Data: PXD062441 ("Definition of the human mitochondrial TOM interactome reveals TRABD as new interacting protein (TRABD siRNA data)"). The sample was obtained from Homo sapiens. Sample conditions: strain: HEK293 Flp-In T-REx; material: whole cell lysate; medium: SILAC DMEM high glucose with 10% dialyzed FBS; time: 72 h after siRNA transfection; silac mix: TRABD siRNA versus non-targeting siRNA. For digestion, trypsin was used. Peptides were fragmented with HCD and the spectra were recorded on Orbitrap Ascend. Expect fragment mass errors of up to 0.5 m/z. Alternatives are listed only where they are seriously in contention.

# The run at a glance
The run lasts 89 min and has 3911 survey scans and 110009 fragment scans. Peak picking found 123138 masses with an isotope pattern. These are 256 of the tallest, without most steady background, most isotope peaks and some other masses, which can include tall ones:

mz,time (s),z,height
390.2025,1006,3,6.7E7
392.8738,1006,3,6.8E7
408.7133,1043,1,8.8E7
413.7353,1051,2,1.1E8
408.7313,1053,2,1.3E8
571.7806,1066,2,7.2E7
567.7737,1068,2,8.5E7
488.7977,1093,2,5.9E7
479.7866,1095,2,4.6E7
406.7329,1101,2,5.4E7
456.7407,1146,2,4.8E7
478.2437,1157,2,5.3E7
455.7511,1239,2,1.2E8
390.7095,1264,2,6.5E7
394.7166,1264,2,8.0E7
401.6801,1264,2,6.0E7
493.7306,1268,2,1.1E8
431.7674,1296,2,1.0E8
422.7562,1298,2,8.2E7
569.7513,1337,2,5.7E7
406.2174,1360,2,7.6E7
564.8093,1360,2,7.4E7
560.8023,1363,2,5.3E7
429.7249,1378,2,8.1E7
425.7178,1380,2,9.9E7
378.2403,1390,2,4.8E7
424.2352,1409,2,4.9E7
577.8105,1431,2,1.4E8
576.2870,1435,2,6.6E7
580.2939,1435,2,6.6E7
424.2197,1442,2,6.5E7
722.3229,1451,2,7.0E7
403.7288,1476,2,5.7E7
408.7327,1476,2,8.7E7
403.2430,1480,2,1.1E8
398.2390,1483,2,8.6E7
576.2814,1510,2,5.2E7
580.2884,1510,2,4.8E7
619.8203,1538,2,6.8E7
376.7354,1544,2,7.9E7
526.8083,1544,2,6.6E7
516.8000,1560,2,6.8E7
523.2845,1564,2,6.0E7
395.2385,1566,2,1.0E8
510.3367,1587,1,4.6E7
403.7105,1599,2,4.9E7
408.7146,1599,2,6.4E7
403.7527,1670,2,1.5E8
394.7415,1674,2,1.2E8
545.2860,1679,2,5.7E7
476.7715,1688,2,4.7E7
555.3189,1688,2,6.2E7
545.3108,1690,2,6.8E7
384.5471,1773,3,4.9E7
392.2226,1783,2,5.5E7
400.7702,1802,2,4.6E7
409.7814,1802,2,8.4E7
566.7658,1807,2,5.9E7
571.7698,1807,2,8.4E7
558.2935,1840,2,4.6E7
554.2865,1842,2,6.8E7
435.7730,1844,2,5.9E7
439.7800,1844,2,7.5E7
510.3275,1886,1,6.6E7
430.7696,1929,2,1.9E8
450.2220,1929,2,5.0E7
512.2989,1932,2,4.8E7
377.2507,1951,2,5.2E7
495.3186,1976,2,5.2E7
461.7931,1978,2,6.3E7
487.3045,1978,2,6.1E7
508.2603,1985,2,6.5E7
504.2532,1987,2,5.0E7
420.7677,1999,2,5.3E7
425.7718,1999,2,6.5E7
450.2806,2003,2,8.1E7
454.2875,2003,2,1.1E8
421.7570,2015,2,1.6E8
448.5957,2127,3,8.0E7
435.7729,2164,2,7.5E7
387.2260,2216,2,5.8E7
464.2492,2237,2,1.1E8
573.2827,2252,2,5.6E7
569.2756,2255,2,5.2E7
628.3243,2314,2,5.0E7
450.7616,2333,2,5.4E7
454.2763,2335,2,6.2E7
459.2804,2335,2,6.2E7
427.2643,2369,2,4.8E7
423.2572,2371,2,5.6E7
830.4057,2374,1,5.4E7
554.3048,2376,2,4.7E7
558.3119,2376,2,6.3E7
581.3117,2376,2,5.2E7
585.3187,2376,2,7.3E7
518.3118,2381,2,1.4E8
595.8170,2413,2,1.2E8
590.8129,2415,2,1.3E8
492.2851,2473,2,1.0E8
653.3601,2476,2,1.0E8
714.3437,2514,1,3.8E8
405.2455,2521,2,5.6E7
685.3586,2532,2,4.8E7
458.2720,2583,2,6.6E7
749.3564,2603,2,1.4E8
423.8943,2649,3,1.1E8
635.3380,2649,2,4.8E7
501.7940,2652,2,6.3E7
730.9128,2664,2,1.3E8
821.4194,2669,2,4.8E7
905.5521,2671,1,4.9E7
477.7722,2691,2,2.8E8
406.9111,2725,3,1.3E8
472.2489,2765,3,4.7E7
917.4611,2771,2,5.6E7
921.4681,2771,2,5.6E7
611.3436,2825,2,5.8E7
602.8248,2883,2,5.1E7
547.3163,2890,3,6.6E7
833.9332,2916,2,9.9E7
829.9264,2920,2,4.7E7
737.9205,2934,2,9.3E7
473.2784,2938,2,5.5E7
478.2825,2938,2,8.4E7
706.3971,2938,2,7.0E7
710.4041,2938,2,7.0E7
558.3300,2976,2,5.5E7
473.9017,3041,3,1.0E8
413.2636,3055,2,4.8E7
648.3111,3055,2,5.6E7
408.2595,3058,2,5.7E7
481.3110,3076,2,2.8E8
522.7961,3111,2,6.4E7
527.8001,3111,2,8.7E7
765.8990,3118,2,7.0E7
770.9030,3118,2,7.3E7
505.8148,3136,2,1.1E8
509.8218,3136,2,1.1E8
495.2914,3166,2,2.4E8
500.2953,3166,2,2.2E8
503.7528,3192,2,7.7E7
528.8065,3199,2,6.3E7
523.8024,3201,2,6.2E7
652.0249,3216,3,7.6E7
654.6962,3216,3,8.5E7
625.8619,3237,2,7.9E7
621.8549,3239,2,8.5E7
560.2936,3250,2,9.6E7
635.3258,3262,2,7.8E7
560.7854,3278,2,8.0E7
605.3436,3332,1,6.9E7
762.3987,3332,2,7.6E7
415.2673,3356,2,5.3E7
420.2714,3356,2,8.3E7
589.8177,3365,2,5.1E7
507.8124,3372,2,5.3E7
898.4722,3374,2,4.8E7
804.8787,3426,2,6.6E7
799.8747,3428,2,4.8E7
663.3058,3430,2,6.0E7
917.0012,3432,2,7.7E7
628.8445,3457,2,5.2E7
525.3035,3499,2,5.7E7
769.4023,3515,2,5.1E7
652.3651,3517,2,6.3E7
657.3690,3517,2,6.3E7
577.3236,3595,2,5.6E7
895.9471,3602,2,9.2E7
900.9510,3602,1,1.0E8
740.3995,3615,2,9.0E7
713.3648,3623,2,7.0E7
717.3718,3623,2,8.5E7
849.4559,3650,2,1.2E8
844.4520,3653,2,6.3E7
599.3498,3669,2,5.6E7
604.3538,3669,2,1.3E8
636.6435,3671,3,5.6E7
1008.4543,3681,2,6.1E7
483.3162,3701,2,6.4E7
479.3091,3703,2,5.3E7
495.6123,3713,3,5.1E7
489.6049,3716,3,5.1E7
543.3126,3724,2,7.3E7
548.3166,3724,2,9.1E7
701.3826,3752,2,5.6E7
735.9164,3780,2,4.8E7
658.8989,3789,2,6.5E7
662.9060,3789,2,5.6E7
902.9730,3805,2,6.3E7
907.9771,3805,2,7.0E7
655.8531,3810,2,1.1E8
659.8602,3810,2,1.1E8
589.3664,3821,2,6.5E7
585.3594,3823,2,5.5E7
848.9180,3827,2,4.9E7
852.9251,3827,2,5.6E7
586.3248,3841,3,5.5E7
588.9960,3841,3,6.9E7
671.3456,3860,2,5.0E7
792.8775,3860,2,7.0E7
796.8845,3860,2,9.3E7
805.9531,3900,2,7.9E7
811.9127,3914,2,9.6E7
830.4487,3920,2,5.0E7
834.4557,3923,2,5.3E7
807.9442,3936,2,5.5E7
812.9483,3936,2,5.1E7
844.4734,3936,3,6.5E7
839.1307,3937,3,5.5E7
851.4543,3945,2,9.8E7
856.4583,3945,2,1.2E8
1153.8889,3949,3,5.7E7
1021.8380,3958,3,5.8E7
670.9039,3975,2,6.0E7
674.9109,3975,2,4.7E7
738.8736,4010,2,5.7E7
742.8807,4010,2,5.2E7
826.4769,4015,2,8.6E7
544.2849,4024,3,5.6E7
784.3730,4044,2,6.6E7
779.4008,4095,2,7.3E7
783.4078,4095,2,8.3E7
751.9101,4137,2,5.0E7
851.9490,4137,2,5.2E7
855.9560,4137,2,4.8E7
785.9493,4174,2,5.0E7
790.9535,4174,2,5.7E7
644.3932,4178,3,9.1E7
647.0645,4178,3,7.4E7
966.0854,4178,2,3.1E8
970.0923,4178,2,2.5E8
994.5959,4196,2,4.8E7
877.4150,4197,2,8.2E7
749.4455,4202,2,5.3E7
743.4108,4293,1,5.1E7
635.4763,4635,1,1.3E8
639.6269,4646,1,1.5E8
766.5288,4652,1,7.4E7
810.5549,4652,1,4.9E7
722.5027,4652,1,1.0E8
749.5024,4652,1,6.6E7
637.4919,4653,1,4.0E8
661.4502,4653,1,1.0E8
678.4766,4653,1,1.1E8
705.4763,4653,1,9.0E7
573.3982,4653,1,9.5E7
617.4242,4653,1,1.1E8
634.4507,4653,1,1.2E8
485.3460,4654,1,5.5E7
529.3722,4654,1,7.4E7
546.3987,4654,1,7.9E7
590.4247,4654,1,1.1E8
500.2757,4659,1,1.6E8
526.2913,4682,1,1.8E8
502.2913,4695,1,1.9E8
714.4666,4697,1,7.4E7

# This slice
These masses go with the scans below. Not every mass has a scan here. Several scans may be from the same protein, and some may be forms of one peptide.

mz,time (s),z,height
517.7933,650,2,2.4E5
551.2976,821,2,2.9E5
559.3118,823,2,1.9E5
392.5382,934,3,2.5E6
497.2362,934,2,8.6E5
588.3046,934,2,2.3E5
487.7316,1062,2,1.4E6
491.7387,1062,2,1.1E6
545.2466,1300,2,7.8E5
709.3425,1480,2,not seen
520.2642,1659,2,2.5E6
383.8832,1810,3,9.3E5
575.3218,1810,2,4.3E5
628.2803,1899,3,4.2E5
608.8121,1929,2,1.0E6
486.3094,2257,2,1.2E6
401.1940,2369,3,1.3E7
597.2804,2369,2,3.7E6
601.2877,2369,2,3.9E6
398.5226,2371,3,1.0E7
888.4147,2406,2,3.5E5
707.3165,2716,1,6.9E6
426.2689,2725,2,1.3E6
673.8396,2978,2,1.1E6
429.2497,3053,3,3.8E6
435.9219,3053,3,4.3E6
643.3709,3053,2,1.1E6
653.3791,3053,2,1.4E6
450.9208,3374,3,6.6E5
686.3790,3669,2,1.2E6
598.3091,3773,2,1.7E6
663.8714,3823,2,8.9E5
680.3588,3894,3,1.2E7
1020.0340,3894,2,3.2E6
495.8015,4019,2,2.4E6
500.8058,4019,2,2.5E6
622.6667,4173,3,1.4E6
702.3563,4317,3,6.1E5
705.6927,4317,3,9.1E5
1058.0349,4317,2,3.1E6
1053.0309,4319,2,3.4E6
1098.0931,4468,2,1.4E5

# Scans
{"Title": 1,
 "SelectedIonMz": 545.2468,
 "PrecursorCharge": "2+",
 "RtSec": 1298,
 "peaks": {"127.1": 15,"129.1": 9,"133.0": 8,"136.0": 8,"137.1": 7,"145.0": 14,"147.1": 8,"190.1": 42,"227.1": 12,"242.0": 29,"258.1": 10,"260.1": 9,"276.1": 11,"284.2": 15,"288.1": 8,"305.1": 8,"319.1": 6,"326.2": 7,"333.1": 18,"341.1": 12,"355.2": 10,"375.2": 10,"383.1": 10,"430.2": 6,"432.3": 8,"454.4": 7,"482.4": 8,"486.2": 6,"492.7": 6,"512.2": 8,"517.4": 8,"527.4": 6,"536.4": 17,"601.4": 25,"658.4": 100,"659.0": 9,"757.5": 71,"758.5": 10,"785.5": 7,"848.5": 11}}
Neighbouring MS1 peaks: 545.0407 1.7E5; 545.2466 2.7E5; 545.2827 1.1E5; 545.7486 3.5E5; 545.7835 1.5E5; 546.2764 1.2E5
Fragment annotation: 147.1 is y1+, 276.1 is y2+, 375.2 is y3+, 601.4 is y5+, 658.4 is y6+, 757.5 is y7+, 333.1 is b2+, 432.3 is b3+, 129.1 is y1-H2O+, 258.1 is y2-H2O+, 486.2 is y4-H2O+, 145.0 is a1+, 305.1 is a2+, 536.4 is parent-H2O++, 758.5 is y7+ isotope
Sequence: [+57.0215]-DC[+57.0215]VGPEVEK
How sure: 0.85
Alternatives: another sequence or form (0.15)

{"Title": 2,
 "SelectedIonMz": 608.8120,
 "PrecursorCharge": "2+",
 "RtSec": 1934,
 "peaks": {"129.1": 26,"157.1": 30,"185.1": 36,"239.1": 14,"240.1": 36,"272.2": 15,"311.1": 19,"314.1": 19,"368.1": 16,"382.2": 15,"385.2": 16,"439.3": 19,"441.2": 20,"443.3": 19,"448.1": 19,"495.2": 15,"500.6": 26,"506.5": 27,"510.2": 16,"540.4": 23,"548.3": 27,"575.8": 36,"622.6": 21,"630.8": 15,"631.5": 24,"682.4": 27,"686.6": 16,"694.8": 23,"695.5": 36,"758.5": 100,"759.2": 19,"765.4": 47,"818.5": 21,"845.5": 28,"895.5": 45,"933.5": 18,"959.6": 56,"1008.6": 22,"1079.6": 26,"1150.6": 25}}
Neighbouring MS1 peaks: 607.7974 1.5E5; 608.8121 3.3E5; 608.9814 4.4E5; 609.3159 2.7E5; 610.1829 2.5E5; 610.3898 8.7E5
Fragment annotation: 185.1 is y1+, 272.2 is y2+, 385.2 is y3+, 548.3 is y4+, 758.5 is y6+, 845.5 is y7+, 959.6 is y8+, 240.1 is b2-H2O+, 441.2 is b4-H2O+
Sequence: EQNSPIYISR[+10.0083]
How sure: 0.99

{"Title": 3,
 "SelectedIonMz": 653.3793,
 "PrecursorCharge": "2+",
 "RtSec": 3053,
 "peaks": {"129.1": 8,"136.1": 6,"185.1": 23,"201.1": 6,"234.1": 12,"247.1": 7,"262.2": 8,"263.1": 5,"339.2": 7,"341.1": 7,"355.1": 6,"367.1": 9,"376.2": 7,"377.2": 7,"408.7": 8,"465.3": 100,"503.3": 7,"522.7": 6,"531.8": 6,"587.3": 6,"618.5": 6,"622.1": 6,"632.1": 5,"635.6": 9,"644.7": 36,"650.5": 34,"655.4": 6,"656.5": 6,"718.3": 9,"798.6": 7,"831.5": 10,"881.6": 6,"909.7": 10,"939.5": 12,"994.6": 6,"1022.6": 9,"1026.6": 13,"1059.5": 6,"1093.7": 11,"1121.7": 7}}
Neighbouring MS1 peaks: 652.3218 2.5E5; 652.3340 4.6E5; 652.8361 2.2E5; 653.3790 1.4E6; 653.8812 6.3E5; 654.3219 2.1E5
Fragment annotation: 185.1 is y1+, 650.5 is y6+, 465.3 is y8++, 262.2 is b2+, 909.7 is b8+, 1022.6 is b9+, 1121.7 is b10+, 798.6 is y7-H2O+, 1026.6 is y9-H2O+, 234.1 is a2+, 994.6 is a9+, 1093.7 is a10+, 644.7 is parent-H2O++
Sequence: NFDLR[+10.0083]PGVIVR[+10.0083]
How sure: 0.99

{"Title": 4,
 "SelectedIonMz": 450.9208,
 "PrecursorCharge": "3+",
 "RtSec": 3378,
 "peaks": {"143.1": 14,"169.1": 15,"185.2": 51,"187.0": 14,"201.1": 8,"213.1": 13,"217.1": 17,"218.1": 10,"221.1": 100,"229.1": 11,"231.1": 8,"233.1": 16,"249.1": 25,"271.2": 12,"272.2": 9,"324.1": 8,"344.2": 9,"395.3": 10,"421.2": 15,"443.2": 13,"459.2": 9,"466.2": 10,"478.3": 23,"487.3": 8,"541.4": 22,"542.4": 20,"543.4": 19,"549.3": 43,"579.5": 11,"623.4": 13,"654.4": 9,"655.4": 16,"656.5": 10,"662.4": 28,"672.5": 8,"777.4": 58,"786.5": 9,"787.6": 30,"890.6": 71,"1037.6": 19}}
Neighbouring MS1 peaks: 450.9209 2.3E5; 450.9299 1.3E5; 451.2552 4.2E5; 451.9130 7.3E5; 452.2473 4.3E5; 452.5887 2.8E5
Fragment annotation: 421.2 is y3+, 478.3 is y4+, 549.3 is y5+, 662.4 is y6+, 777.4 is y7+, 890.6 is y8+, 1037.6 is y9+, 213.1 is b2+, 466.2 is b9++, 443.2 is b4-H2O+, 185.2 is a2+
Sequence: VITFIDLAGHEK[+8.0142]
How sure: 0.99

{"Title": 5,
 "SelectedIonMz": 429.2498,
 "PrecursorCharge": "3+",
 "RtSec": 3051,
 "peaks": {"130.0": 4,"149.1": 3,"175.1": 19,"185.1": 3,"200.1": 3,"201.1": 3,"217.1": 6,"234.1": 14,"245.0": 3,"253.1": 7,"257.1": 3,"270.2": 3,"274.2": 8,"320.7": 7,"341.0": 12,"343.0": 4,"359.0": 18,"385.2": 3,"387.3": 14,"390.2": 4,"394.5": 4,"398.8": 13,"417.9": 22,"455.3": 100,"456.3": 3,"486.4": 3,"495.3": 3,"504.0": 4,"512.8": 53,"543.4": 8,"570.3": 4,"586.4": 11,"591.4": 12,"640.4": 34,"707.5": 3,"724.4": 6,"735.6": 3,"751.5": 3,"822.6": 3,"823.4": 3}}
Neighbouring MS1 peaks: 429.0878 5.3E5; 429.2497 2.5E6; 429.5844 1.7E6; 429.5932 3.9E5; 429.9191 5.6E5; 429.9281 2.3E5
Fragment annotation: 175.1 is y1+, 274.2 is y2+, 387.3 is y3+, 486.4 is y4+, 543.4 is y5+, 640.4 is y6+, 320.7 is y6++, 398.8 is y7++, 455.3 is y8++, 512.8 is y9++, 586.4 is y10++, 257.1 is y2-NH3+, 234.1 is a2+
Sequence: NFDLRPGVIVR
How sure: 0.99

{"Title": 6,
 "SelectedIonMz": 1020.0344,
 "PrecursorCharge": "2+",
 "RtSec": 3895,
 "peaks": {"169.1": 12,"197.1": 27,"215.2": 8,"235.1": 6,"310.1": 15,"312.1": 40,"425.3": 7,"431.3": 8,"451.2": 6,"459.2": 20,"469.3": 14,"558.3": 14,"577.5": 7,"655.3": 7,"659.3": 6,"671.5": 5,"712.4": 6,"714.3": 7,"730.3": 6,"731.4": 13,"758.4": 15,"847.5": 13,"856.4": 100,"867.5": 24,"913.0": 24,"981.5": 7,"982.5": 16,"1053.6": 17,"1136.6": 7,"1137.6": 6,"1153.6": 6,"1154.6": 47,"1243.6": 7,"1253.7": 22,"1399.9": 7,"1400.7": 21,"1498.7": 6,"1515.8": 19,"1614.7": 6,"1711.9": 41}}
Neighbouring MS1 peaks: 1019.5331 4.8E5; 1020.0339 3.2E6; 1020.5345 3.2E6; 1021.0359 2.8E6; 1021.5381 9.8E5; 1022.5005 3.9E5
Fragment annotation: 469.3 is y4+, 731.4 is y6+, 982.5 is y8+, 1053.6 is y9+, 1154.6 is y10+, 1253.7 is y11+, 1400.7 is y12+, 1515.8 is y13+, 758.4 is y13++, 1614.7 is y14+, 1711.9 is y15+, 856.4 is y15++, 913.0 is y16++, 215.2 is b2+, 425.3 is b4+, 451.2 is y4-H2O+, 714.3 is y6-NH3+, 1136.6 is y10-H2O+, 1498.7 is y13-NH3+, 847.5 is y15-H2O++, 197.1 is b2-H2O+, 310.1 is b3-H2O+, 867.5 is y7+ or b8-H2O+
Sequence: ITLPVDFVTADK[+8.0142]FDENAK[+8.0142]
How sure: 0.99

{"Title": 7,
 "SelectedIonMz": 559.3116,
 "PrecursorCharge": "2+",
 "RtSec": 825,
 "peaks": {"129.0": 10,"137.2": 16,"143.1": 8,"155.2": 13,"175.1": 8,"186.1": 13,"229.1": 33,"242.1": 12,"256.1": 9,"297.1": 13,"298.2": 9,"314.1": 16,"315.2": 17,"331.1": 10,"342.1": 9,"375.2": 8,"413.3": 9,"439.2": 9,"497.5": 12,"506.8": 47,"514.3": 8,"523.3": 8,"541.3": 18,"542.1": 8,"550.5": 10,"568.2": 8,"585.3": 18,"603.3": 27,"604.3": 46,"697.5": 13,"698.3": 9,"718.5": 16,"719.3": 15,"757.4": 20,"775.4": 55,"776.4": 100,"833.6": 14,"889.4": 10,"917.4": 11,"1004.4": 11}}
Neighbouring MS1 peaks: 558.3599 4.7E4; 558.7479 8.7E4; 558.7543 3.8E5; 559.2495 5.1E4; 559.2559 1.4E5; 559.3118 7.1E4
Fragment annotation: 155.2 is y1+, 439.2 is y4+, 568.2 is y5+, 697.5 is y6+, 833.6 is y7+, 186.1 is b2+, 137.2 is y1-H2O+, 718.5 is b7-H2O+
Sequence: GQVK[+8.0142]EEGINK[+8.0142]
How sure: 0.90

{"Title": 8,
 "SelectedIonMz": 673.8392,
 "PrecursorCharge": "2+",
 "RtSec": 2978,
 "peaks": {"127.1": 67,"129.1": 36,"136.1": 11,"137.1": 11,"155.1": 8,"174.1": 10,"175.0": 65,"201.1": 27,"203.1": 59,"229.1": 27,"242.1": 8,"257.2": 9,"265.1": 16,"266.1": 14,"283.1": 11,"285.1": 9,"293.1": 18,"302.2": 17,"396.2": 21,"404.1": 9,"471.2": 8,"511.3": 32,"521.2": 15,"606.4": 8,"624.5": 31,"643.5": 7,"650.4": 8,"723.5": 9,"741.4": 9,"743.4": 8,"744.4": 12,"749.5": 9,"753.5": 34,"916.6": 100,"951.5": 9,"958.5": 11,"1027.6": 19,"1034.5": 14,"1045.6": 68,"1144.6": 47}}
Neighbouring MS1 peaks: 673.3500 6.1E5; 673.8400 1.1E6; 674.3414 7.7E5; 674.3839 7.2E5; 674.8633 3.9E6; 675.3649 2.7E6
Fragment annotation: 155.1 is y1+, 283.1 is y2+, 396.2 is y3+, 511.3 is y4+, 624.5 is y5+, 753.5 is y6+, 916.6 is y7+, 1045.6 is y8+, 1144.6 is y9+, 203.1 is b2+, 302.2 is b3+, 723.5 is b6+, 951.5 is b8+, 265.1 is y2-H2O+, 606.4 is y5-H2O+, 1027.6 is y8-H2O+, 175.0 is a2+, 136.1 is Y immonium
Sequence: AMVEYEIDLQK[+8.0142]
How sure: 0.99

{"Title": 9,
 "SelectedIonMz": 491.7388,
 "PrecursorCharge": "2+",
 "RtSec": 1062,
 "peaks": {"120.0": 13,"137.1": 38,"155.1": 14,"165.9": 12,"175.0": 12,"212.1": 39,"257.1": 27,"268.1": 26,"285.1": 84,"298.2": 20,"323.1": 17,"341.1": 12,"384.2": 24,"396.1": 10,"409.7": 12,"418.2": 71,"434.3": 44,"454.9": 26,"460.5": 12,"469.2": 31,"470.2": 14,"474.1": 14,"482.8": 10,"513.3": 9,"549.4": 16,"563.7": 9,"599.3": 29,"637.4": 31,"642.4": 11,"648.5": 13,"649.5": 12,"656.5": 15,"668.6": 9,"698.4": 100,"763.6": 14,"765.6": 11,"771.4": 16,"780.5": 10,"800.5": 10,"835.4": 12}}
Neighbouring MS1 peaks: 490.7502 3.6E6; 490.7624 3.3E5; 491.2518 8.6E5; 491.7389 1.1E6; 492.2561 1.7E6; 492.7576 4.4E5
Fragment annotation: 155.1 is y1+, 212.1 is y2+, 341.1 is y3+, 470.2 is y4+, 599.3 is y5+, 698.4 is y6+, 835.4 is y7+, 418.2 is y7++, 285.1 is b2+, 384.2 is b3+, 513.3 is b4+, 771.4 is b6+, 137.1 is y1-H2O+, 257.1 is a2+, 482.8 is parent-H2O++
Sequence: FHVEEEGK[+8.0142]
How sure: 0.99

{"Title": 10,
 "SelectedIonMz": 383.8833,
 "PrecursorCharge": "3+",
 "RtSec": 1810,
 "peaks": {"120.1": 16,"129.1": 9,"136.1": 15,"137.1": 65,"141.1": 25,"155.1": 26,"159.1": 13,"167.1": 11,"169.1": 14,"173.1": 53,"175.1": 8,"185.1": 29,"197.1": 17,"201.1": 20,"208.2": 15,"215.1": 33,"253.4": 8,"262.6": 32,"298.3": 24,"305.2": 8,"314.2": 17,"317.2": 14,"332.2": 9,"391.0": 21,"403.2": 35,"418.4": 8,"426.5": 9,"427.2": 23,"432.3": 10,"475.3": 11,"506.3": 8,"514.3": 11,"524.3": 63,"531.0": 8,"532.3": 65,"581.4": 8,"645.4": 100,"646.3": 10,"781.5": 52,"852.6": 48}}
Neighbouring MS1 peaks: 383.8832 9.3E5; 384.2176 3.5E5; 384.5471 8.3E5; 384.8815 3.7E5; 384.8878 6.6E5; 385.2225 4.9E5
Fragment annotation: 185.1 is y1+, 332.2 is y2+, 403.2 is y3+, 532.3 is y4+, 645.4 is y5+, 781.5 is y6+, 852.6 is y7+, 427.2 is y7++, 475.3 is y8++, 317.2 is y8+++, 201.1 is b2+, 298.3 is b3+, 253.4 is b5++, 514.3 is y4-H2O+, 531.0 is y9-H2O++, 173.1 is a2+, 314.2 is y5-H2O++ or y2-H2O+, 120.1 is F immonium, 646.3 is y5+ isotope
Sequence: AEPAK[+8.0142]IEAFR[+10.0083]
How sure: 0.99

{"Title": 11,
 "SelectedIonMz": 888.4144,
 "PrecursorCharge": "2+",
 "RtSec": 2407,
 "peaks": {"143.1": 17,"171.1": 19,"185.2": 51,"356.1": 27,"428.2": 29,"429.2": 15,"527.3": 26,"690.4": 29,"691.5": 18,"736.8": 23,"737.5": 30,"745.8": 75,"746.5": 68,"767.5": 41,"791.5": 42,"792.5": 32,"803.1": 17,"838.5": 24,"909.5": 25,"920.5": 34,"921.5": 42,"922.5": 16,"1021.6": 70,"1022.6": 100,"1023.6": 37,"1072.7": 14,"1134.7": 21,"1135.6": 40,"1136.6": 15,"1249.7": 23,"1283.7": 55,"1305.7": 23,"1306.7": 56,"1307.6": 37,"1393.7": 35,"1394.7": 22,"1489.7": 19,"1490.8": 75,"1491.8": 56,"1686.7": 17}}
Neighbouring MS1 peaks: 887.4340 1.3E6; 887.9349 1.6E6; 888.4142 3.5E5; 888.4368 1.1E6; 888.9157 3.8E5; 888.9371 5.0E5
Fragment annotation: 185.2 is y1+, 767.5 is y7+, 838.5 is y8+, 909.5 is y9+, 1072.7 is y10+, 1283.7 is y12+, 171.1 is b2-H2O+, 920.5 is b9-H2O+
Sequence: TSC[+57.0215]GSPNYAAPEVISGR[+10.0083]
How sure: 0.90

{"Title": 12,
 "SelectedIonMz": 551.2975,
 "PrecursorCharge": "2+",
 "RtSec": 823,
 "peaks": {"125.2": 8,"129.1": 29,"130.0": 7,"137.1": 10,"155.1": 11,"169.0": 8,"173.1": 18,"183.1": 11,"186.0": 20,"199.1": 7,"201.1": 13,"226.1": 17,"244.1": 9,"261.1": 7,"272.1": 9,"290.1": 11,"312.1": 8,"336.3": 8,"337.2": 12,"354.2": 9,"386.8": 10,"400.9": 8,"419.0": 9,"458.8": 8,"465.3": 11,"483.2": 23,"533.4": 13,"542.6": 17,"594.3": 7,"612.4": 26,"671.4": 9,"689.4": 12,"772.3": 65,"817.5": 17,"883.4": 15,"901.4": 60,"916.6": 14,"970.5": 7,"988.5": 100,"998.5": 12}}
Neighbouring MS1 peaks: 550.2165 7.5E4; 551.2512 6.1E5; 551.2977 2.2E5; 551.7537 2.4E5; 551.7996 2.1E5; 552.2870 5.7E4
Fragment annotation: 261.1 is y2+, 689.4 is y6+, 817.5 is y7+, 916.6 is y8+, 458.8 is y8++, 186.0 is b2+, 671.4 is b6+, 129.1 is y1-H2O+, 244.1 is y2-NH3+, 542.6 is parent-H2O++
Sequence: GQVKEEGINK
How sure: 0.99

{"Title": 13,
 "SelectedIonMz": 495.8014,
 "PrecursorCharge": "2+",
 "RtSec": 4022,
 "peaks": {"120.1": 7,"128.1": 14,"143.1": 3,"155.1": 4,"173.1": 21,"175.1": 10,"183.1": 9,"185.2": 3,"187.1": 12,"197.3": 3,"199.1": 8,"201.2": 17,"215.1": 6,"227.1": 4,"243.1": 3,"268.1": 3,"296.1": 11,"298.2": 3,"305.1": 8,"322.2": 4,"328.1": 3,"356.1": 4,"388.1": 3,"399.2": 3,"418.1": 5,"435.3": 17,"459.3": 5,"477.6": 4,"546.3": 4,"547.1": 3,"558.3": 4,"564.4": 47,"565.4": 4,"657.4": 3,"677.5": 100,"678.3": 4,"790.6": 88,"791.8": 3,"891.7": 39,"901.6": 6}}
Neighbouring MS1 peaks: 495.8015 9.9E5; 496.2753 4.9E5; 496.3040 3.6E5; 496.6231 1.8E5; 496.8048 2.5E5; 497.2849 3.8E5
Fragment annotation: 175.1 is y1+, 322.2 is y2+, 435.3 is y3+, 564.4 is y4+, 677.5 is y5+, 790.6 is y6+, 891.7 is y7+, 201.2 is b2+, 305.1 is y2-NH3+, 546.3 is y4-H2O+, 183.1 is b2-H2O+, 296.1 is b3-H2O+, 173.1 is a2+, 120.1 is F immonium, 565.4 is y4+ isotope, 678.3 is y5+ isotope, 791.8 is y6+ isotope
Sequence: VTILELFR
How sure: 0.99

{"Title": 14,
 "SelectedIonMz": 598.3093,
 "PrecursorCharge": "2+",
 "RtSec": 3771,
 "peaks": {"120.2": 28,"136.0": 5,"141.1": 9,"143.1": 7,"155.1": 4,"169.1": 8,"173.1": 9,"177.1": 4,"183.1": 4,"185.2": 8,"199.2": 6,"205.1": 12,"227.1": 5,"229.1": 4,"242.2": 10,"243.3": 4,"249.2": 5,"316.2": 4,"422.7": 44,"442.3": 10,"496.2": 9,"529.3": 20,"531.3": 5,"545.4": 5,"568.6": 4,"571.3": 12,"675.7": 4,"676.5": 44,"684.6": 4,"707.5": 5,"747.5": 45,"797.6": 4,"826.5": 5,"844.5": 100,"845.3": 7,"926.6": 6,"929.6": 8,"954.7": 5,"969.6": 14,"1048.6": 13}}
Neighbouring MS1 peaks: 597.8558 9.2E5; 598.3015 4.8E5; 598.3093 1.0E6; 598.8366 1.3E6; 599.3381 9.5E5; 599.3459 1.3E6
Fragment annotation: 185.2 is y1+, 442.3 is y4+, 529.3 is y5+, 676.5 is y6+, 747.5 is y7+, 844.5 is y8+, 422.7 is y8++, 496.2 is y9++, 1048.6 is y10+, 205.1 is b2+, 826.5 is y8-H2O+, 177.1 is a2+
Sequence: FGFPAFSGISR[+10.0083]
How sure: 0.99

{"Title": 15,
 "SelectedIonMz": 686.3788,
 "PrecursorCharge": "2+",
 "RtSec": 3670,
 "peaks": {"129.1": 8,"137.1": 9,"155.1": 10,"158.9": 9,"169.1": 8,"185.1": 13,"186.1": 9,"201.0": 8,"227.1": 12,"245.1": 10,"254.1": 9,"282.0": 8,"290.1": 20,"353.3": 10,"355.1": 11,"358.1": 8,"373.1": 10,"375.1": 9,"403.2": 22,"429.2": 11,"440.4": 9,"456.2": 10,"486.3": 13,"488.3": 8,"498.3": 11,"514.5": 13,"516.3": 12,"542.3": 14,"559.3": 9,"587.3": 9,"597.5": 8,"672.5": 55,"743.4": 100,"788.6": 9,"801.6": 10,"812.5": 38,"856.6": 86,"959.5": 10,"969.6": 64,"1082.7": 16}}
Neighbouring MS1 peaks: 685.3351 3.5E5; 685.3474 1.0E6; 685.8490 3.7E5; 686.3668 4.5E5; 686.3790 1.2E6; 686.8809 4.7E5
Fragment annotation: 185.1 is y1+, 373.1 is y3+, 486.3 is y4+, 672.5 is y6+, 743.4 is y7+, 856.6 is y8+, 969.6 is y9+, 1082.7 is y10+, 158.9 is b2+, 290.1 is b3+, 403.2 is b4+, 516.3 is b5+, 254.1 is y2-H2O+, 597.5 is y5-H2O+, 498.3 is b5-H2O+, 375.1 is a4+, 488.3 is a5+
Sequence: TGMILLAGEITSR[+10.0083]
How sure: 0.99

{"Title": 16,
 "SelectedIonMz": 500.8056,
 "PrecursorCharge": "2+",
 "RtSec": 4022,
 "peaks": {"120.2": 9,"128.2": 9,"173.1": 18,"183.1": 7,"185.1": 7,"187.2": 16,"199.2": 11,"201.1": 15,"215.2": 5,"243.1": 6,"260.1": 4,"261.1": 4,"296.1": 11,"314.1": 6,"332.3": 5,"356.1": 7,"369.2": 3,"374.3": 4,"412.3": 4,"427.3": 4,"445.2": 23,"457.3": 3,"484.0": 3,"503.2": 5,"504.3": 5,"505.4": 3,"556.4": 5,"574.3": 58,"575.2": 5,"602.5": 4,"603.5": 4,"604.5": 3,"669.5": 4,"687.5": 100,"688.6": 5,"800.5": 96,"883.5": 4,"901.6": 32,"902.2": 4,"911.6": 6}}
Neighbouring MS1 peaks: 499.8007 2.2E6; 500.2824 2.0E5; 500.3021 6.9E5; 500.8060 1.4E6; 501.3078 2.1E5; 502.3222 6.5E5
Compared with scan 13, this peptide measures about 10.01 Da heavier. The peaks in common include scan 13's b2+. Moved by the same mass: scan 13's y1+ to 185.1, y2+ to 332.3, y3+ to 445.2, y4+ to 574.3, y5+ to 687.5.
Fragment annotation: 185.1 is y1+, 332.3 is y2+, 445.2 is y3+, 574.3 is y4+, 687.5 is y5+, 800.5 is y6+, 901.6 is y7+, 201.1 is b2+, 883.5 is y7-H2O+, 183.1 is b2-H2O+, 296.1 is b3-H2O+, 173.1 is a2+, 120.2 is F immonium, 575.2 is y4+ isotope, 688.6 is y5+ isotope
Sequence: VTILELFR[+10.0083]
How sure: 0.99

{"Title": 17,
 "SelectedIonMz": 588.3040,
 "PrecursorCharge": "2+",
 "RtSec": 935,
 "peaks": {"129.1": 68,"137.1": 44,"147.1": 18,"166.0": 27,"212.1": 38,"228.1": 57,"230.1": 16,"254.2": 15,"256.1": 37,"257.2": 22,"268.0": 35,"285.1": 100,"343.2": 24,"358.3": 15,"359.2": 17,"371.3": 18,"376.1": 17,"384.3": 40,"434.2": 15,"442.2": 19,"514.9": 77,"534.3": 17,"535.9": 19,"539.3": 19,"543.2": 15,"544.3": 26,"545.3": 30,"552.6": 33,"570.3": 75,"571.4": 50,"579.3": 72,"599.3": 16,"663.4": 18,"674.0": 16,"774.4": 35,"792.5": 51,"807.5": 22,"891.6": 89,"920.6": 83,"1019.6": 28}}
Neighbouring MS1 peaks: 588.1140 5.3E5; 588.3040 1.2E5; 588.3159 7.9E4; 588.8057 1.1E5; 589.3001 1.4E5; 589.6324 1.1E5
Relative to scan 9, the neutral mass is about 193.13 Da heavier. The peaks in common include that scan's b2+, b3+ and y2+. Shifted by that mass, divided by the ion's charge: scan 9's y3+ to 534.3 (y5+ here), y4+ to 663.4 (y6+ here), y5+ to 792.5 (y7+ here), y6+ to 891.6 (y8+ here), y7++ to 514.9 (y9++ here).
Fragment annotation: 212.1 is y2+, 534.3 is y5+, 268.0 is y5++, 663.4 is y6+, 792.5 is y7+, 891.6 is y8+, 514.9 is y9++, 285.1 is b2+, 384.3 is b3+, 137.1 is y1-H2O+, 579.3 is parent-H2O++
Sequence: FHVEEEGK[+8.0142]GK[+8.0142]
How sure: 0.99

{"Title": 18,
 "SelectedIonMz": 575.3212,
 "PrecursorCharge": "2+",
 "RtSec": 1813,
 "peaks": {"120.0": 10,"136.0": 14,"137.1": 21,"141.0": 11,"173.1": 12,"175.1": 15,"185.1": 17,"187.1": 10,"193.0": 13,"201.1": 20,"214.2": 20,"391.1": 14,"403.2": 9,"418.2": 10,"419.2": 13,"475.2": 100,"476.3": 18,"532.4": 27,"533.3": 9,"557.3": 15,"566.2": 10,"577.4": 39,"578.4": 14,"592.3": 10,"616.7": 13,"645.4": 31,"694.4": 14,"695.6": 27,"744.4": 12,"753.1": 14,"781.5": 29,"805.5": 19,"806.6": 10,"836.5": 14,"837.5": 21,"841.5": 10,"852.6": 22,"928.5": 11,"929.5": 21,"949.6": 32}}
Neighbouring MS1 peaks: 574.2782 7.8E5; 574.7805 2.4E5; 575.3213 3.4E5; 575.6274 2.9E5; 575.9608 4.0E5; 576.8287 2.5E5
Same neutral mass as scan 10, at another charge and at about the same time. The peaks in common include that scan's b2+, y1+, y3+, y4+, y5+, y6+, y7+ and y8++.
Fragment annotation: 185.1 is y1+, 403.2 is y3+, 532.4 is y4+, 645.4 is y5+, 781.5 is y6+, 852.6 is y7+, 949.6 is y8+, 475.2 is y8++, 201.1 is b2+, 173.1 is a2+, 566.2 is parent-H2O++, 533.3 is y4+ isotope
Sequence: AEPAK[+8.0142]IEAFR[+10.0083]
How sure: 0.99

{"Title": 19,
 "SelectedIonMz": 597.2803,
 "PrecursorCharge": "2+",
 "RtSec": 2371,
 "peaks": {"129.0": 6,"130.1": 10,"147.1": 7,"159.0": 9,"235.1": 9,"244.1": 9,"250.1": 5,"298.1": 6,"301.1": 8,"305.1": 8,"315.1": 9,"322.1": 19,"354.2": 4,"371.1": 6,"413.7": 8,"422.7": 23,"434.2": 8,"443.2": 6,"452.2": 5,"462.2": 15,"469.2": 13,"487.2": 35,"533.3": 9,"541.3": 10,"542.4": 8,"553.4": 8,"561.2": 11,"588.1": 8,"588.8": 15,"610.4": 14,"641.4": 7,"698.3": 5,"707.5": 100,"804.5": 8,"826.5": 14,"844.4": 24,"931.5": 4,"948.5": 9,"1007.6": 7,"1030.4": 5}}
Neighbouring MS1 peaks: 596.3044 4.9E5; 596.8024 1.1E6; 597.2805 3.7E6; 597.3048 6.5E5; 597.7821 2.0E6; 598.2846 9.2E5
Fragment annotation: 147.1 is y1+, 553.4 is y4+, 610.4 is y5+, 707.5 is y6+, 354.2 is y6++, 844.4 is y7+, 422.7 is y7++, 1007.6 is y8+, 487.2 is b3+, 641.4 is b5+, 948.5 is b7+, 826.5 is y7-H2O+, 469.2 is b3-H2O+, 931.5 is b7-NH3+, 322.1 is a2+, 588.1 is parent-H2O++
Sequence: WYHPGC[+57.0215]FVK
How sure: 0.99

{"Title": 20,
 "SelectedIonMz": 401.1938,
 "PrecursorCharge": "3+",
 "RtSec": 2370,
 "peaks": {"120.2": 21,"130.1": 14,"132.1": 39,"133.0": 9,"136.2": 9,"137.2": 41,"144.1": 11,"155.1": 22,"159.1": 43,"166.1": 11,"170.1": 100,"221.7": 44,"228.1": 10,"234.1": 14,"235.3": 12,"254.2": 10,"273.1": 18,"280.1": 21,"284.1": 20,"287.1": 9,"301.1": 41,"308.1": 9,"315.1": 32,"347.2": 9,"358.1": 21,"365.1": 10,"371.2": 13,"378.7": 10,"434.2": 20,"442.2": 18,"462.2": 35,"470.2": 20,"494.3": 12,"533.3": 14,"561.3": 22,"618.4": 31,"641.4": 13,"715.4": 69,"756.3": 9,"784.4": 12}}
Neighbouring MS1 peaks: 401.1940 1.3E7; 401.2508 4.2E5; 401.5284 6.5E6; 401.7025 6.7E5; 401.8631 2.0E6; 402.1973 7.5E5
Against scan 19, the neutral mass is about 8.01 Da heavier. Recurring here: scan 19's b5+. Moved by the same mass, divided by the ion's charge: that scan's y1+ to 155.1, y4+ to 561.3, y5+ to 618.4, y6+ to 715.4, y6++ to 358.1.
Fragment annotation: 155.1 is y1+, 254.2 is y2+, 561.3 is y4+, 618.4 is y5+, 715.4 is y6+, 358.1 is y6++, 641.4 is b5+, 137.2 is y1-H2O+, 120.2 is F immonium, 136.2 is Y immonium, 159.1 is W immonium
Sequence: WYHPGC[+57.0215]FVK[+8.0142]
How sure: 0.99

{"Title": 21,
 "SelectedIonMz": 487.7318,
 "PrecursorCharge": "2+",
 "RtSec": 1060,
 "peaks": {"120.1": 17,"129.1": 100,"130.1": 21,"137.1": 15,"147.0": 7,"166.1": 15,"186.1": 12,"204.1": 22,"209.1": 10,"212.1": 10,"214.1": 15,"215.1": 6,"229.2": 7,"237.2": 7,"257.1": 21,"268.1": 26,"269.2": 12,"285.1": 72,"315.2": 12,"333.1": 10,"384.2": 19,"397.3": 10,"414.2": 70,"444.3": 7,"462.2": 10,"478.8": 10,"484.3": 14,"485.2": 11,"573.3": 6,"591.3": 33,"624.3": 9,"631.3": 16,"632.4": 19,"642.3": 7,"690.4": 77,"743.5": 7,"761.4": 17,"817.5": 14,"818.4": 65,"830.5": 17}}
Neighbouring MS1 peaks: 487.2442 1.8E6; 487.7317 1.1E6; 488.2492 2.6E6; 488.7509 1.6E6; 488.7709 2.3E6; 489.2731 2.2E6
Against scan 9, this peptide measures about 8.01 Da lighter. The peaks in common include scan 9's b2+ and b3+. Moved by the same mass: that scan's y1+ to 147.0, y2+ to 204.1, y3+ to 333.1, y4+ to 462.2, y5+ to 591.3.
Fragment annotation: 147.0 is y1+, 204.1 is y2+, 333.1 is y3+, 462.2 is y4+, 591.3 is y5+, 690.4 is y6+, 414.2 is y7++, 285.1 is b2+, 384.2 is b3+, 642.3 is b5+, 129.1 is y1-H2O+, 186.1 is y2-H2O+, 315.2 is y3-H2O+, 444.3 is y4-H2O+, 573.3 is y5-H2O+, 624.3 is b5-H2O+, 257.1 is a2+, 743.5 is a6+, 478.8 is parent-H2O++
Sequence: FHVEEEGK
How sure: 0.99

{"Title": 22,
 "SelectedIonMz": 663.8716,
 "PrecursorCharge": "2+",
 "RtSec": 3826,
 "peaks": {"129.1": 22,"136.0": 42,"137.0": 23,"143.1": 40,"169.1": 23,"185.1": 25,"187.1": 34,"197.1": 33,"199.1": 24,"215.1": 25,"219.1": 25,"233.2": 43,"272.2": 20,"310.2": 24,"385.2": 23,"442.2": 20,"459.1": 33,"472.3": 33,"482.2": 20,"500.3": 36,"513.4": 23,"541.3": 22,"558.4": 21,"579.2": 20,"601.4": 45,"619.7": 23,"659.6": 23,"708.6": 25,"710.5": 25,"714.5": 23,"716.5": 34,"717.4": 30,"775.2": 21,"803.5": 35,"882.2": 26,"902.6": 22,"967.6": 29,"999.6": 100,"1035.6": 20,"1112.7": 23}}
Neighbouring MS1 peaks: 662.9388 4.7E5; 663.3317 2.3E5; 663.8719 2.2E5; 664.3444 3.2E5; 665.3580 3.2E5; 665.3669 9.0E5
Relative to scan 6, the neutral mass is about 712.33 Da lighter. Shared peaks include that scan's b2+. Moved by the same mass: scan 6's y10+ to 442.2 (y4+ here), y11+ to 541.3 (y5+ here), y13+ to 803.5 (y7+ here), y14+ to 902.6 (y8+ here), y15+ to 999.6 (y9+ here).
Fragment annotation: 442.2 is y4+, 541.3 is y5+, 803.5 is y7+, 902.6 is y8+, 999.6 is y9+, 500.3 is y9++, 1112.7 is y10+, 215.1 is b2+, 197.1 is b2-H2O+, 310.2 is b3-H2O+, 187.1 is a2+
Sequence: ITLPVDFVTADK[+8.0142]
How sure: 0.99

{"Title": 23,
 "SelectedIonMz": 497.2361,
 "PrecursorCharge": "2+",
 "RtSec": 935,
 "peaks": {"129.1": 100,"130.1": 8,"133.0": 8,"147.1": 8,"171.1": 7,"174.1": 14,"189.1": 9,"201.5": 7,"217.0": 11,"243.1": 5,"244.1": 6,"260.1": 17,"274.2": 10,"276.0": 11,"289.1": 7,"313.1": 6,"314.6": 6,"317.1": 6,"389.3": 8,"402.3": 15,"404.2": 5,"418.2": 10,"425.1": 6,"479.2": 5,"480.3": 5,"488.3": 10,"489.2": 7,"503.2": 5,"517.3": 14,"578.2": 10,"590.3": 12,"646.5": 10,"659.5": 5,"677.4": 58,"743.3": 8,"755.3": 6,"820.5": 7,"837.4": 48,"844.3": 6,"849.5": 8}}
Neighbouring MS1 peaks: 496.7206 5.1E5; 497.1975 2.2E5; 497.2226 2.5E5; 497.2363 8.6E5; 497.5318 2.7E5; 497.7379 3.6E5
Fragment annotation: 147.1 is y1+, 260.1 is y2+, 590.3 is y5+, 677.4 is y6+, 837.4 is y7+, 317.1 is b2+, 404.2 is b3+, 659.5 is y6-H2O+, 820.5 is y7-NH3+, 129.1 is a1+, 289.1 is a2+, 488.3 is parent-H2O++
Sequence: [+57.0215]-VC[+57.0215]STNDLK
How sure: 0.85
Alternatives: another sequence or form (0.15)

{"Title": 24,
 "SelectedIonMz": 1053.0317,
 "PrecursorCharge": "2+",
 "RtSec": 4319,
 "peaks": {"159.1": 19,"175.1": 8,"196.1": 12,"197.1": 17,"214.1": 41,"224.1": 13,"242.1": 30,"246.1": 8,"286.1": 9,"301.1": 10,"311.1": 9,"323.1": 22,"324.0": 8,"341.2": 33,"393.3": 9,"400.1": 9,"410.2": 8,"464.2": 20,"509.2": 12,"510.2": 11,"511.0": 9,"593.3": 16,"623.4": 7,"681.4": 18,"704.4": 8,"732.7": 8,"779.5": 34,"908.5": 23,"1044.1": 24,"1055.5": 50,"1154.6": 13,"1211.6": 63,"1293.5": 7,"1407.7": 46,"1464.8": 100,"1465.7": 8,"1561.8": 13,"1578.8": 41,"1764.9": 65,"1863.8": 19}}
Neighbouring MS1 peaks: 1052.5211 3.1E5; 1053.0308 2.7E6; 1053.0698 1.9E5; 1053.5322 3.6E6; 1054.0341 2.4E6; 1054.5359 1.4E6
Fragment annotation: 175.1 is y1+, 246.1 is y2+, 393.3 is y3+, 464.2 is y4+, 593.3 is y5+, 779.5 is y6+, 908.5 is y7+, 1055.5 is y8+, 1154.6 is y9+, 1211.6 is y10+, 1407.7 is y12+, 704.4 is y12++, 1464.8 is y13+, 732.7 is y13++, 1578.8 is y14+, 1764.9 is y15+, 1863.8 is y16+, 242.1 is b2+, 341.2 is b3+, 1293.5 is y11-NH3+, 1561.8 is y14-NH3+, 224.1 is b2-H2O+, 323.1 is b3-H2O+, 509.2 is b4-H2O+, 623.4 is b5-H2O+, 681.4 is b6-NH3+, 214.1 is a2+, 1044.1 is parent-H2O++, 159.1 is W immonium, 1465.7 is y13+ isotope
Sequence: QIVWNGPVGVFEWEAFAR
How sure: 0.99

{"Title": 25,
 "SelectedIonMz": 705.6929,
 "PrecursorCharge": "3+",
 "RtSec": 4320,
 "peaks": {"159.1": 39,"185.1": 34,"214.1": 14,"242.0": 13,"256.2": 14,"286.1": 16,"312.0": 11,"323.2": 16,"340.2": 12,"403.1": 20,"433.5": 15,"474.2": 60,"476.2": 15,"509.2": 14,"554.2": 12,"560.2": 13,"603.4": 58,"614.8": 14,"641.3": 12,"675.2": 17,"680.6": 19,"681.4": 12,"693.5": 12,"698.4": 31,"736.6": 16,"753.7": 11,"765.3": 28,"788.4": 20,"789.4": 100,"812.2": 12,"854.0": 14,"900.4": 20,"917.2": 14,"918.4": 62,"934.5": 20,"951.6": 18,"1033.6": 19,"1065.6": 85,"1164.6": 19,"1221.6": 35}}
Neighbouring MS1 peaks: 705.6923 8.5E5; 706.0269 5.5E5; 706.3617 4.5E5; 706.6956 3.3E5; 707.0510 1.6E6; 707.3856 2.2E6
Compared with scan 24, this peptide measures about 10.01 Da heavier. Moved by the same mass: that scan's y1+ to 185.1, y2+ to 256.2, y3+ to 403.1, y4+ to 474.2, y5+ to 603.4.
Fragment annotation: 185.1 is y1+, 256.2 is y2+, 403.1 is y3+, 474.2 is y4+, 603.4 is y5+, 789.4 is y6+, 918.4 is y7+, 1065.6 is y8+, 1164.6 is y9+, 1221.6 is y10+, 641.3 is b5+, 698.4 is b6+, 951.6 is b9+, 476.2 is b9++, 900.4 is y7-H2O+, 323.2 is b3-H2O+, 509.2 is b4-H2O+, 934.5 is b9-NH3+, 1033.6 is b10-NH3+, 214.1 is a2+, 159.1 is W immonium
Sequence: QIVWNGPVGVFEWEAFAR[+10.0083]
How sure: 0.99

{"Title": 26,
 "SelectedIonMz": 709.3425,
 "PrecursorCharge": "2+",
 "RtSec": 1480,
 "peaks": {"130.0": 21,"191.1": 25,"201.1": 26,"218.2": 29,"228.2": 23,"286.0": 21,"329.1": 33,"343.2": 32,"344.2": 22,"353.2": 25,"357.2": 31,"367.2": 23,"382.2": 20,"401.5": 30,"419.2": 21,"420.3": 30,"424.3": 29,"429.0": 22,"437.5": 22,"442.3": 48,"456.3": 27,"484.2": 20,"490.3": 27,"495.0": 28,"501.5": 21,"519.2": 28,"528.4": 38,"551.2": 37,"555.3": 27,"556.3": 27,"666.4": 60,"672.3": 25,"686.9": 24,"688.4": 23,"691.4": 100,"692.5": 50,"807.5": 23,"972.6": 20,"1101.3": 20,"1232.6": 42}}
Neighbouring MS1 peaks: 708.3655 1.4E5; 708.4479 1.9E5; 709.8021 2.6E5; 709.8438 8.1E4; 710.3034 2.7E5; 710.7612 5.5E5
Fragment annotation: 218.2 is y2+, 1232.6 is y12+, 972.6 is b9+, 1101.3 is b10+, 551.2 is b10++, 130.0 is y1-NH3+, 201.1 is y2-NH3+
Sequence: K[+57.0215]GDEVDGVDEVAK
How sure: 0.20
Alternatives: [+57.0215]-KGDEVDGVDEVAK (0.15); another sequence or form (0.65)

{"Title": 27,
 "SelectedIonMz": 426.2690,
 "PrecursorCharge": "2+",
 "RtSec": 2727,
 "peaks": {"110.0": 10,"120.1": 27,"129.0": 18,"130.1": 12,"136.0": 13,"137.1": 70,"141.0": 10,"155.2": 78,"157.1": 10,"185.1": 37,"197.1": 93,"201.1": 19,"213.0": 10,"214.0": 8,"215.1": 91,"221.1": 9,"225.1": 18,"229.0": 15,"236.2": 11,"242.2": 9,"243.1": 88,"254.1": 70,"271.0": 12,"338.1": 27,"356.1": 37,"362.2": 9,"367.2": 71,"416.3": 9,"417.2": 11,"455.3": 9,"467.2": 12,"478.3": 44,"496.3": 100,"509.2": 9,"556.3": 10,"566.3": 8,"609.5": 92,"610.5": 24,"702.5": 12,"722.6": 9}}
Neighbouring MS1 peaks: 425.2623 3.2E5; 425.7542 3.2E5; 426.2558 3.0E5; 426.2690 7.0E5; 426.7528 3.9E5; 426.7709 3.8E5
Fragment annotation: 155.2 is y1+, 254.1 is y2+, 367.2 is y3+, 496.3 is y4+, 609.5 is y5+, 722.6 is y6+, 243.1 is b2+, 356.1 is b3+, 137.1 is y1-H2O+, 236.2 is y2-H2O+, 225.1 is b2-H2O+, 338.1 is b3-H2O+, 467.2 is b4-H2O+, 215.1 is a2+, 417.2 is parent-H2O++, 610.5 is y5+ isotope
Sequence: ELLEIVK[+8.0142]
How sure: 0.99

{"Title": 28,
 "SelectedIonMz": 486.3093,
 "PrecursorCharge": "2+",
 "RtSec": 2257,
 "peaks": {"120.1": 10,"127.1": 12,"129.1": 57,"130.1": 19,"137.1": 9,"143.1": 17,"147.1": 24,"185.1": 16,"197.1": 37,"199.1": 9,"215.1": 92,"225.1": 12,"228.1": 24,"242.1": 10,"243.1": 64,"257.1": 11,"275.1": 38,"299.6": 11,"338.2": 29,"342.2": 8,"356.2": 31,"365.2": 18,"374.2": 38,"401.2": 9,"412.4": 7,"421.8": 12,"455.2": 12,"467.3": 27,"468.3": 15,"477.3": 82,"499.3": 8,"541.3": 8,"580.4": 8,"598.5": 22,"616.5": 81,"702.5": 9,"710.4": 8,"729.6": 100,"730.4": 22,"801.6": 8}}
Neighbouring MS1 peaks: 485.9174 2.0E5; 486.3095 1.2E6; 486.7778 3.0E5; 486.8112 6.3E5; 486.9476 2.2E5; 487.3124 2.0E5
Relative to scan 27, this peptide measures about 120.08 Da heavier. Shared peaks include scan 27's b2+ and b3+. Shifted by that mass: scan 27's y1+ to 275.1 (y2+ here), y2+ to 374.2 (y3+ here), y4+ to 616.5 (y5+ here), y5+ to 729.6 (y6+ here).
Fragment annotation: 147.1 is y1+, 275.1 is y2+, 374.2 is y3+, 616.5 is y5+, 729.6 is y6+, 365.2 is y6++, 421.8 is y7++, 243.1 is b2+, 356.2 is b3+, 129.1 is y1-H2O+, 257.1 is y2-H2O+, 225.1 is b2-H2O+, 338.2 is b3-H2O+, 467.3 is b4-H2O+, 580.4 is b5-H2O+, 215.1 is a2+, 598.5 is b5+ or y5-H2O+, 477.3 is parent-H2O++, 730.4 is y6+ isotope
Sequence: ELLEIVKK
How sure: 0.99

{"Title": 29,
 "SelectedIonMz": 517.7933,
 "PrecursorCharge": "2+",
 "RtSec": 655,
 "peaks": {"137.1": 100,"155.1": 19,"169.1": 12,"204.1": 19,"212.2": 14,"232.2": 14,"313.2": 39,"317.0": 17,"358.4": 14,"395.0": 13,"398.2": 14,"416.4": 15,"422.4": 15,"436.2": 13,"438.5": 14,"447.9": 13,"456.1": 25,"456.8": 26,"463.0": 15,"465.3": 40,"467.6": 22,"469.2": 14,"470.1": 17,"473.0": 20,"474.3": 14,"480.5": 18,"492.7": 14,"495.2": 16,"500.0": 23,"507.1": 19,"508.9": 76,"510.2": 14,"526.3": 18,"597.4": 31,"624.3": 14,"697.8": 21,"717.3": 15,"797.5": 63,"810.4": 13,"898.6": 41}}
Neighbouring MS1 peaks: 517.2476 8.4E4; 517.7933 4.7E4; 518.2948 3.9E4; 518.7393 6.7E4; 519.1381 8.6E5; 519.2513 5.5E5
Fragment annotation: 155.1 is y1+, 212.2 is y2+, 313.2 is y3+, 469.2 is y5+, 526.3 is y6+, 597.4 is y7+, 797.5 is y9+, 898.6 is y10+, 438.5 is b4+, 137.1 is y1-H2O+, 508.9 is parent-H2O++
Sequence: K[+8.0142]TAEAGGVTGK[+8.0142]
How sure: 0.99

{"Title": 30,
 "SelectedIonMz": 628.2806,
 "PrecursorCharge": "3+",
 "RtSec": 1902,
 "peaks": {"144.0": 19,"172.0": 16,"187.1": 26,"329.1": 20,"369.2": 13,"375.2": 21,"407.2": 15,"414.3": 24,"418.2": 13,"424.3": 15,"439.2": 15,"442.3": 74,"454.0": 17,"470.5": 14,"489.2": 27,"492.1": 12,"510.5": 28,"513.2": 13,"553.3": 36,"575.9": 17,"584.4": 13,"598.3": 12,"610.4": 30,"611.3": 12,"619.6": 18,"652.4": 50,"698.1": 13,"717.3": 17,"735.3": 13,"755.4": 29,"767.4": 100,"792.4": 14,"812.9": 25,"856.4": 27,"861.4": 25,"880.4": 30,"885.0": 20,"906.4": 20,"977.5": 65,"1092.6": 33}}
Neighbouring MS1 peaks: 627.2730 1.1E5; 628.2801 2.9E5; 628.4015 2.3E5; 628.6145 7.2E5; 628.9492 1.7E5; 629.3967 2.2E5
Fragment annotation: 439.2 is y3+, 553.3 is y4+, 652.4 is y5+, 767.4 is y6+, 880.4 is y7+, 977.5 is y8+, 1092.6 is y9+, 698.1 is y12++, 755.4 is y13++, 812.9 is y14++, 856.4 is y15++, 885.0 is y16++, 172.0 is b2+, 489.2 is b5+, 906.4 is b9+, 454.0 is b9++, 144.0 is a2+
Sequence: [+57.0215]-GGSDDSSKDPIDVNYEK
How sure: 0.80
Alternatives: another sequence or form (0.20)

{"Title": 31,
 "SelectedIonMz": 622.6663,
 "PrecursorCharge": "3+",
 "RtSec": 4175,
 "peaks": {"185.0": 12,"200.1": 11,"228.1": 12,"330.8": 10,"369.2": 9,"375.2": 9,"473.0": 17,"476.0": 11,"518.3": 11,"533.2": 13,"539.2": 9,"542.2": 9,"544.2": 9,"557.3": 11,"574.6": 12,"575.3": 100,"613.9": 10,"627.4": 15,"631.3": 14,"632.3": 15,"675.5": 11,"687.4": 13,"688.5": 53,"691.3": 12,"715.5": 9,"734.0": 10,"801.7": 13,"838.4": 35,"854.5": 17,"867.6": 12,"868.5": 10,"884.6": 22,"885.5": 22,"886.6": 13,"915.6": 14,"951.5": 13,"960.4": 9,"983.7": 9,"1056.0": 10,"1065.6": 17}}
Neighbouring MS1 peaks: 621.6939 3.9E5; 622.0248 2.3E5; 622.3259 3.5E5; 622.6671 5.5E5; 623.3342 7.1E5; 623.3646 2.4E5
Fragment annotation: 185.0 is y1+, 518.3 is y4+, 575.3 is y5+, 688.5 is y6+, 801.7 is y7+, 915.6 is y8+, 691.3 is b7+, 838.4 is b8+, 951.5 is b9+, 1065.6 is b10+, 557.3 is y5-H2O+, 867.6 is y16-H2O++, 533.2 is b10++ or b5+
Sequence: NPHPSSAFLNLIGFVSR[+10.0083]
How sure: 0.99

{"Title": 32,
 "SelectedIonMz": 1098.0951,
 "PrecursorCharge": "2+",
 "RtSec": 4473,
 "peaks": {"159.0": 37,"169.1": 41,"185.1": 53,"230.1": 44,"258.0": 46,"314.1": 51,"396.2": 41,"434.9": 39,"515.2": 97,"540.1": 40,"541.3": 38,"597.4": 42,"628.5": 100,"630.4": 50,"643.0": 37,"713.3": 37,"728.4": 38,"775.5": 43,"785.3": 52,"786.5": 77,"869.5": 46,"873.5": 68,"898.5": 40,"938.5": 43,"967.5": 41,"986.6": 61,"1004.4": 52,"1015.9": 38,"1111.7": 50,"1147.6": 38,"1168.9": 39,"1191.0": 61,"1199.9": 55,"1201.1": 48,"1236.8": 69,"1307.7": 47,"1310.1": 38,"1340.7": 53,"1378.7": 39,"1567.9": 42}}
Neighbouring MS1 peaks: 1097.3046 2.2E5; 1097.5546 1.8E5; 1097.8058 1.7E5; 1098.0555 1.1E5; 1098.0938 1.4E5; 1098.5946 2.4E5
Fragment annotation: 786.5 is y7+, 873.5 is y8+, 986.6 is y9+, 1236.8 is y11+, 1307.7 is y12+, 1567.9 is y14+, 258.0 is b2+, 515.2 is b4+, 775.5 is b6+, 230.1 is a2+, 159.0 is W immonium
Sequence: [+57.0215]-SLQELFLAHILSPWGAEVK
How sure: 0.40
Alternatives: another sequence or form (0.60)

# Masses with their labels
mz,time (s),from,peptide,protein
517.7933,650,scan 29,K[+8.0142]TAEAGGVTGK[+8.0142],PARP1
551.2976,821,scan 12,GQVKEEGINK,PARP1
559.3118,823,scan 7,GQVK[+8.0142]EEGINK[+8.0142],PARP1
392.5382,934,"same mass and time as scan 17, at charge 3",FHVEEEGK[+8.0142]GK[+8.0142],PGK1
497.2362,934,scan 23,[+57.0215]-VC[+57.0215]STNDLK,PARP1
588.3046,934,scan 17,FHVEEEGK[+8.0142]GK[+8.0142],PGK1
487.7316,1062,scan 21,FHVEEEGK,PGK1 (or a close relative)
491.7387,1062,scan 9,FHVEEEGK[+8.0142],PGK1 (or a close relative)
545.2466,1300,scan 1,[+57.0215]-DC[+57.0215]VGPEVEK,PGK1
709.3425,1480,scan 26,K[+57.0215]GDEVDGVDEVAK (only a guess),"PARP1, if the peptide is right"
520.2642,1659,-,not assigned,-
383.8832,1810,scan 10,AEPAK[+8.0142]IEAFR[+10.0083],PGK1
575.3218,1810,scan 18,AEPAK[+8.0142]IEAFR[+10.0083],PGK1
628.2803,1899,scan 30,[+57.0215]-GGSDDSSKDPIDVNYEK (uncertain),"PARP1, if the peptide is right"
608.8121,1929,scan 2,EQNSPIYISR[+10.0083],LIN7C (or a close relative)
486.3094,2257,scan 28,ELLEIVKK,MAT2A
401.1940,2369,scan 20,WYHPGC[+57.0215]FVK[+8.0142],PARP1
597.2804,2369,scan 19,WYHPGC[+57.0215]FVK,PARP1
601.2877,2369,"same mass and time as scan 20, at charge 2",WYHPGC[+57.0215]FVK[+8.0142],PARP1
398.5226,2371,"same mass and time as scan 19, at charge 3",WYHPGC[+57.0215]FVK,PARP1
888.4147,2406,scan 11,TSC[+57.0215]GSPNYAAPEVISGR[+10.0083],PRKAA1 (or a close relative)
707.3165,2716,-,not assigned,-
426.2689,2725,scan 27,ELLEIVK[+8.0142],MAT2A
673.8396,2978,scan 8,AMVEYEIDLQK[+8.0142],PARP1
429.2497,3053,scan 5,NFDLRPGVIVR,MAT2A (or a close relative)
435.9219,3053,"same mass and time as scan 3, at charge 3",NFDLR[+10.0083]PGVIVR[+10.0083],MAT2A (or a close relative)
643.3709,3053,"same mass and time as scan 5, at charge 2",NFDLRPGVIVR,MAT2A (or a close relative)
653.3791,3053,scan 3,NFDLR[+10.0083]PGVIVR[+10.0083],MAT2A (or a close relative)
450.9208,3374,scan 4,VITFIDLAGHEK[+8.0142],GTPBP1
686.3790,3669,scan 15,TGMILLAGEITSR[+10.0083],MAT2A
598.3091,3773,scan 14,FGFPAFSGISR[+10.0083],BLVRA
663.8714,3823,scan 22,ITLPVDFVTADK[+8.0142],PGK1
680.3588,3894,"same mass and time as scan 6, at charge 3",ITLPVDFVTADK[+8.0142]FDENAK[+8.0142],PGK1
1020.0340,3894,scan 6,ITLPVDFVTADK[+8.0142]FDENAK[+8.0142],PGK1
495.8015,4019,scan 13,VTILELFR,SLC2A1
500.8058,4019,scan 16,VTILELFR[+10.0083],SLC2A1
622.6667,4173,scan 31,NPHPSSAFLNLIGFVSR[+10.0083],BLVRA
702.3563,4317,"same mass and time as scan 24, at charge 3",QIVWNGPVGVFEWEAFAR,PGK1
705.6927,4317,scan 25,QIVWNGPVGVFEWEAFAR[+10.0083],PGK1
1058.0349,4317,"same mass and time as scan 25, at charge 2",QIVWNGPVGVFEWEAFAR[+10.0083],PGK1
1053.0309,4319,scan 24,QIVWNGPVGVFEWEAFAR,PGK1
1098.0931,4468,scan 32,[+57.0215]-SLQELFLAHILSPWGAEVK (only a guess),"PARP1, if the peptide is right"

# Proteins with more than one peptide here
- Scans 1, 6, 9, 10, 17, 18, 21, 22, 24 and 25: 7 peptides of Phosphoglycerate kinase 1 (PGK1, P00558). These scans cover residues 98-106, 124-133, 142-151, 280-297 and 333-350 of its 417 residues. 1 of the peptides could also come from a close relative.
- Scans 3, 5, 15, 27 and 28: 4 peptides of S-adenosylmethionine synthase isoform type-2 (MAT2A, P31153). These scans cover residues 62-74 and 344-362 of its 395 residues. 1 of the peptides could also come from a close relative.
- Scans 7, 8, 12, 19, 20, 23 and 29: 5 peptides of Poly [ADP-ribose] polymerase 1 (PARP1, P09874). These scans cover residues 87-97, 157-165, 255-262, 509-518 and 685-695 of its 1014 residues. Scans 26, 30 and 32 may belong here too.
- Scans 14 and 31: 2 peptides of Biliverdin reductase A (BLVRA, P53004). These scans cover residues 29-45 and 162-172 of its 296 residues.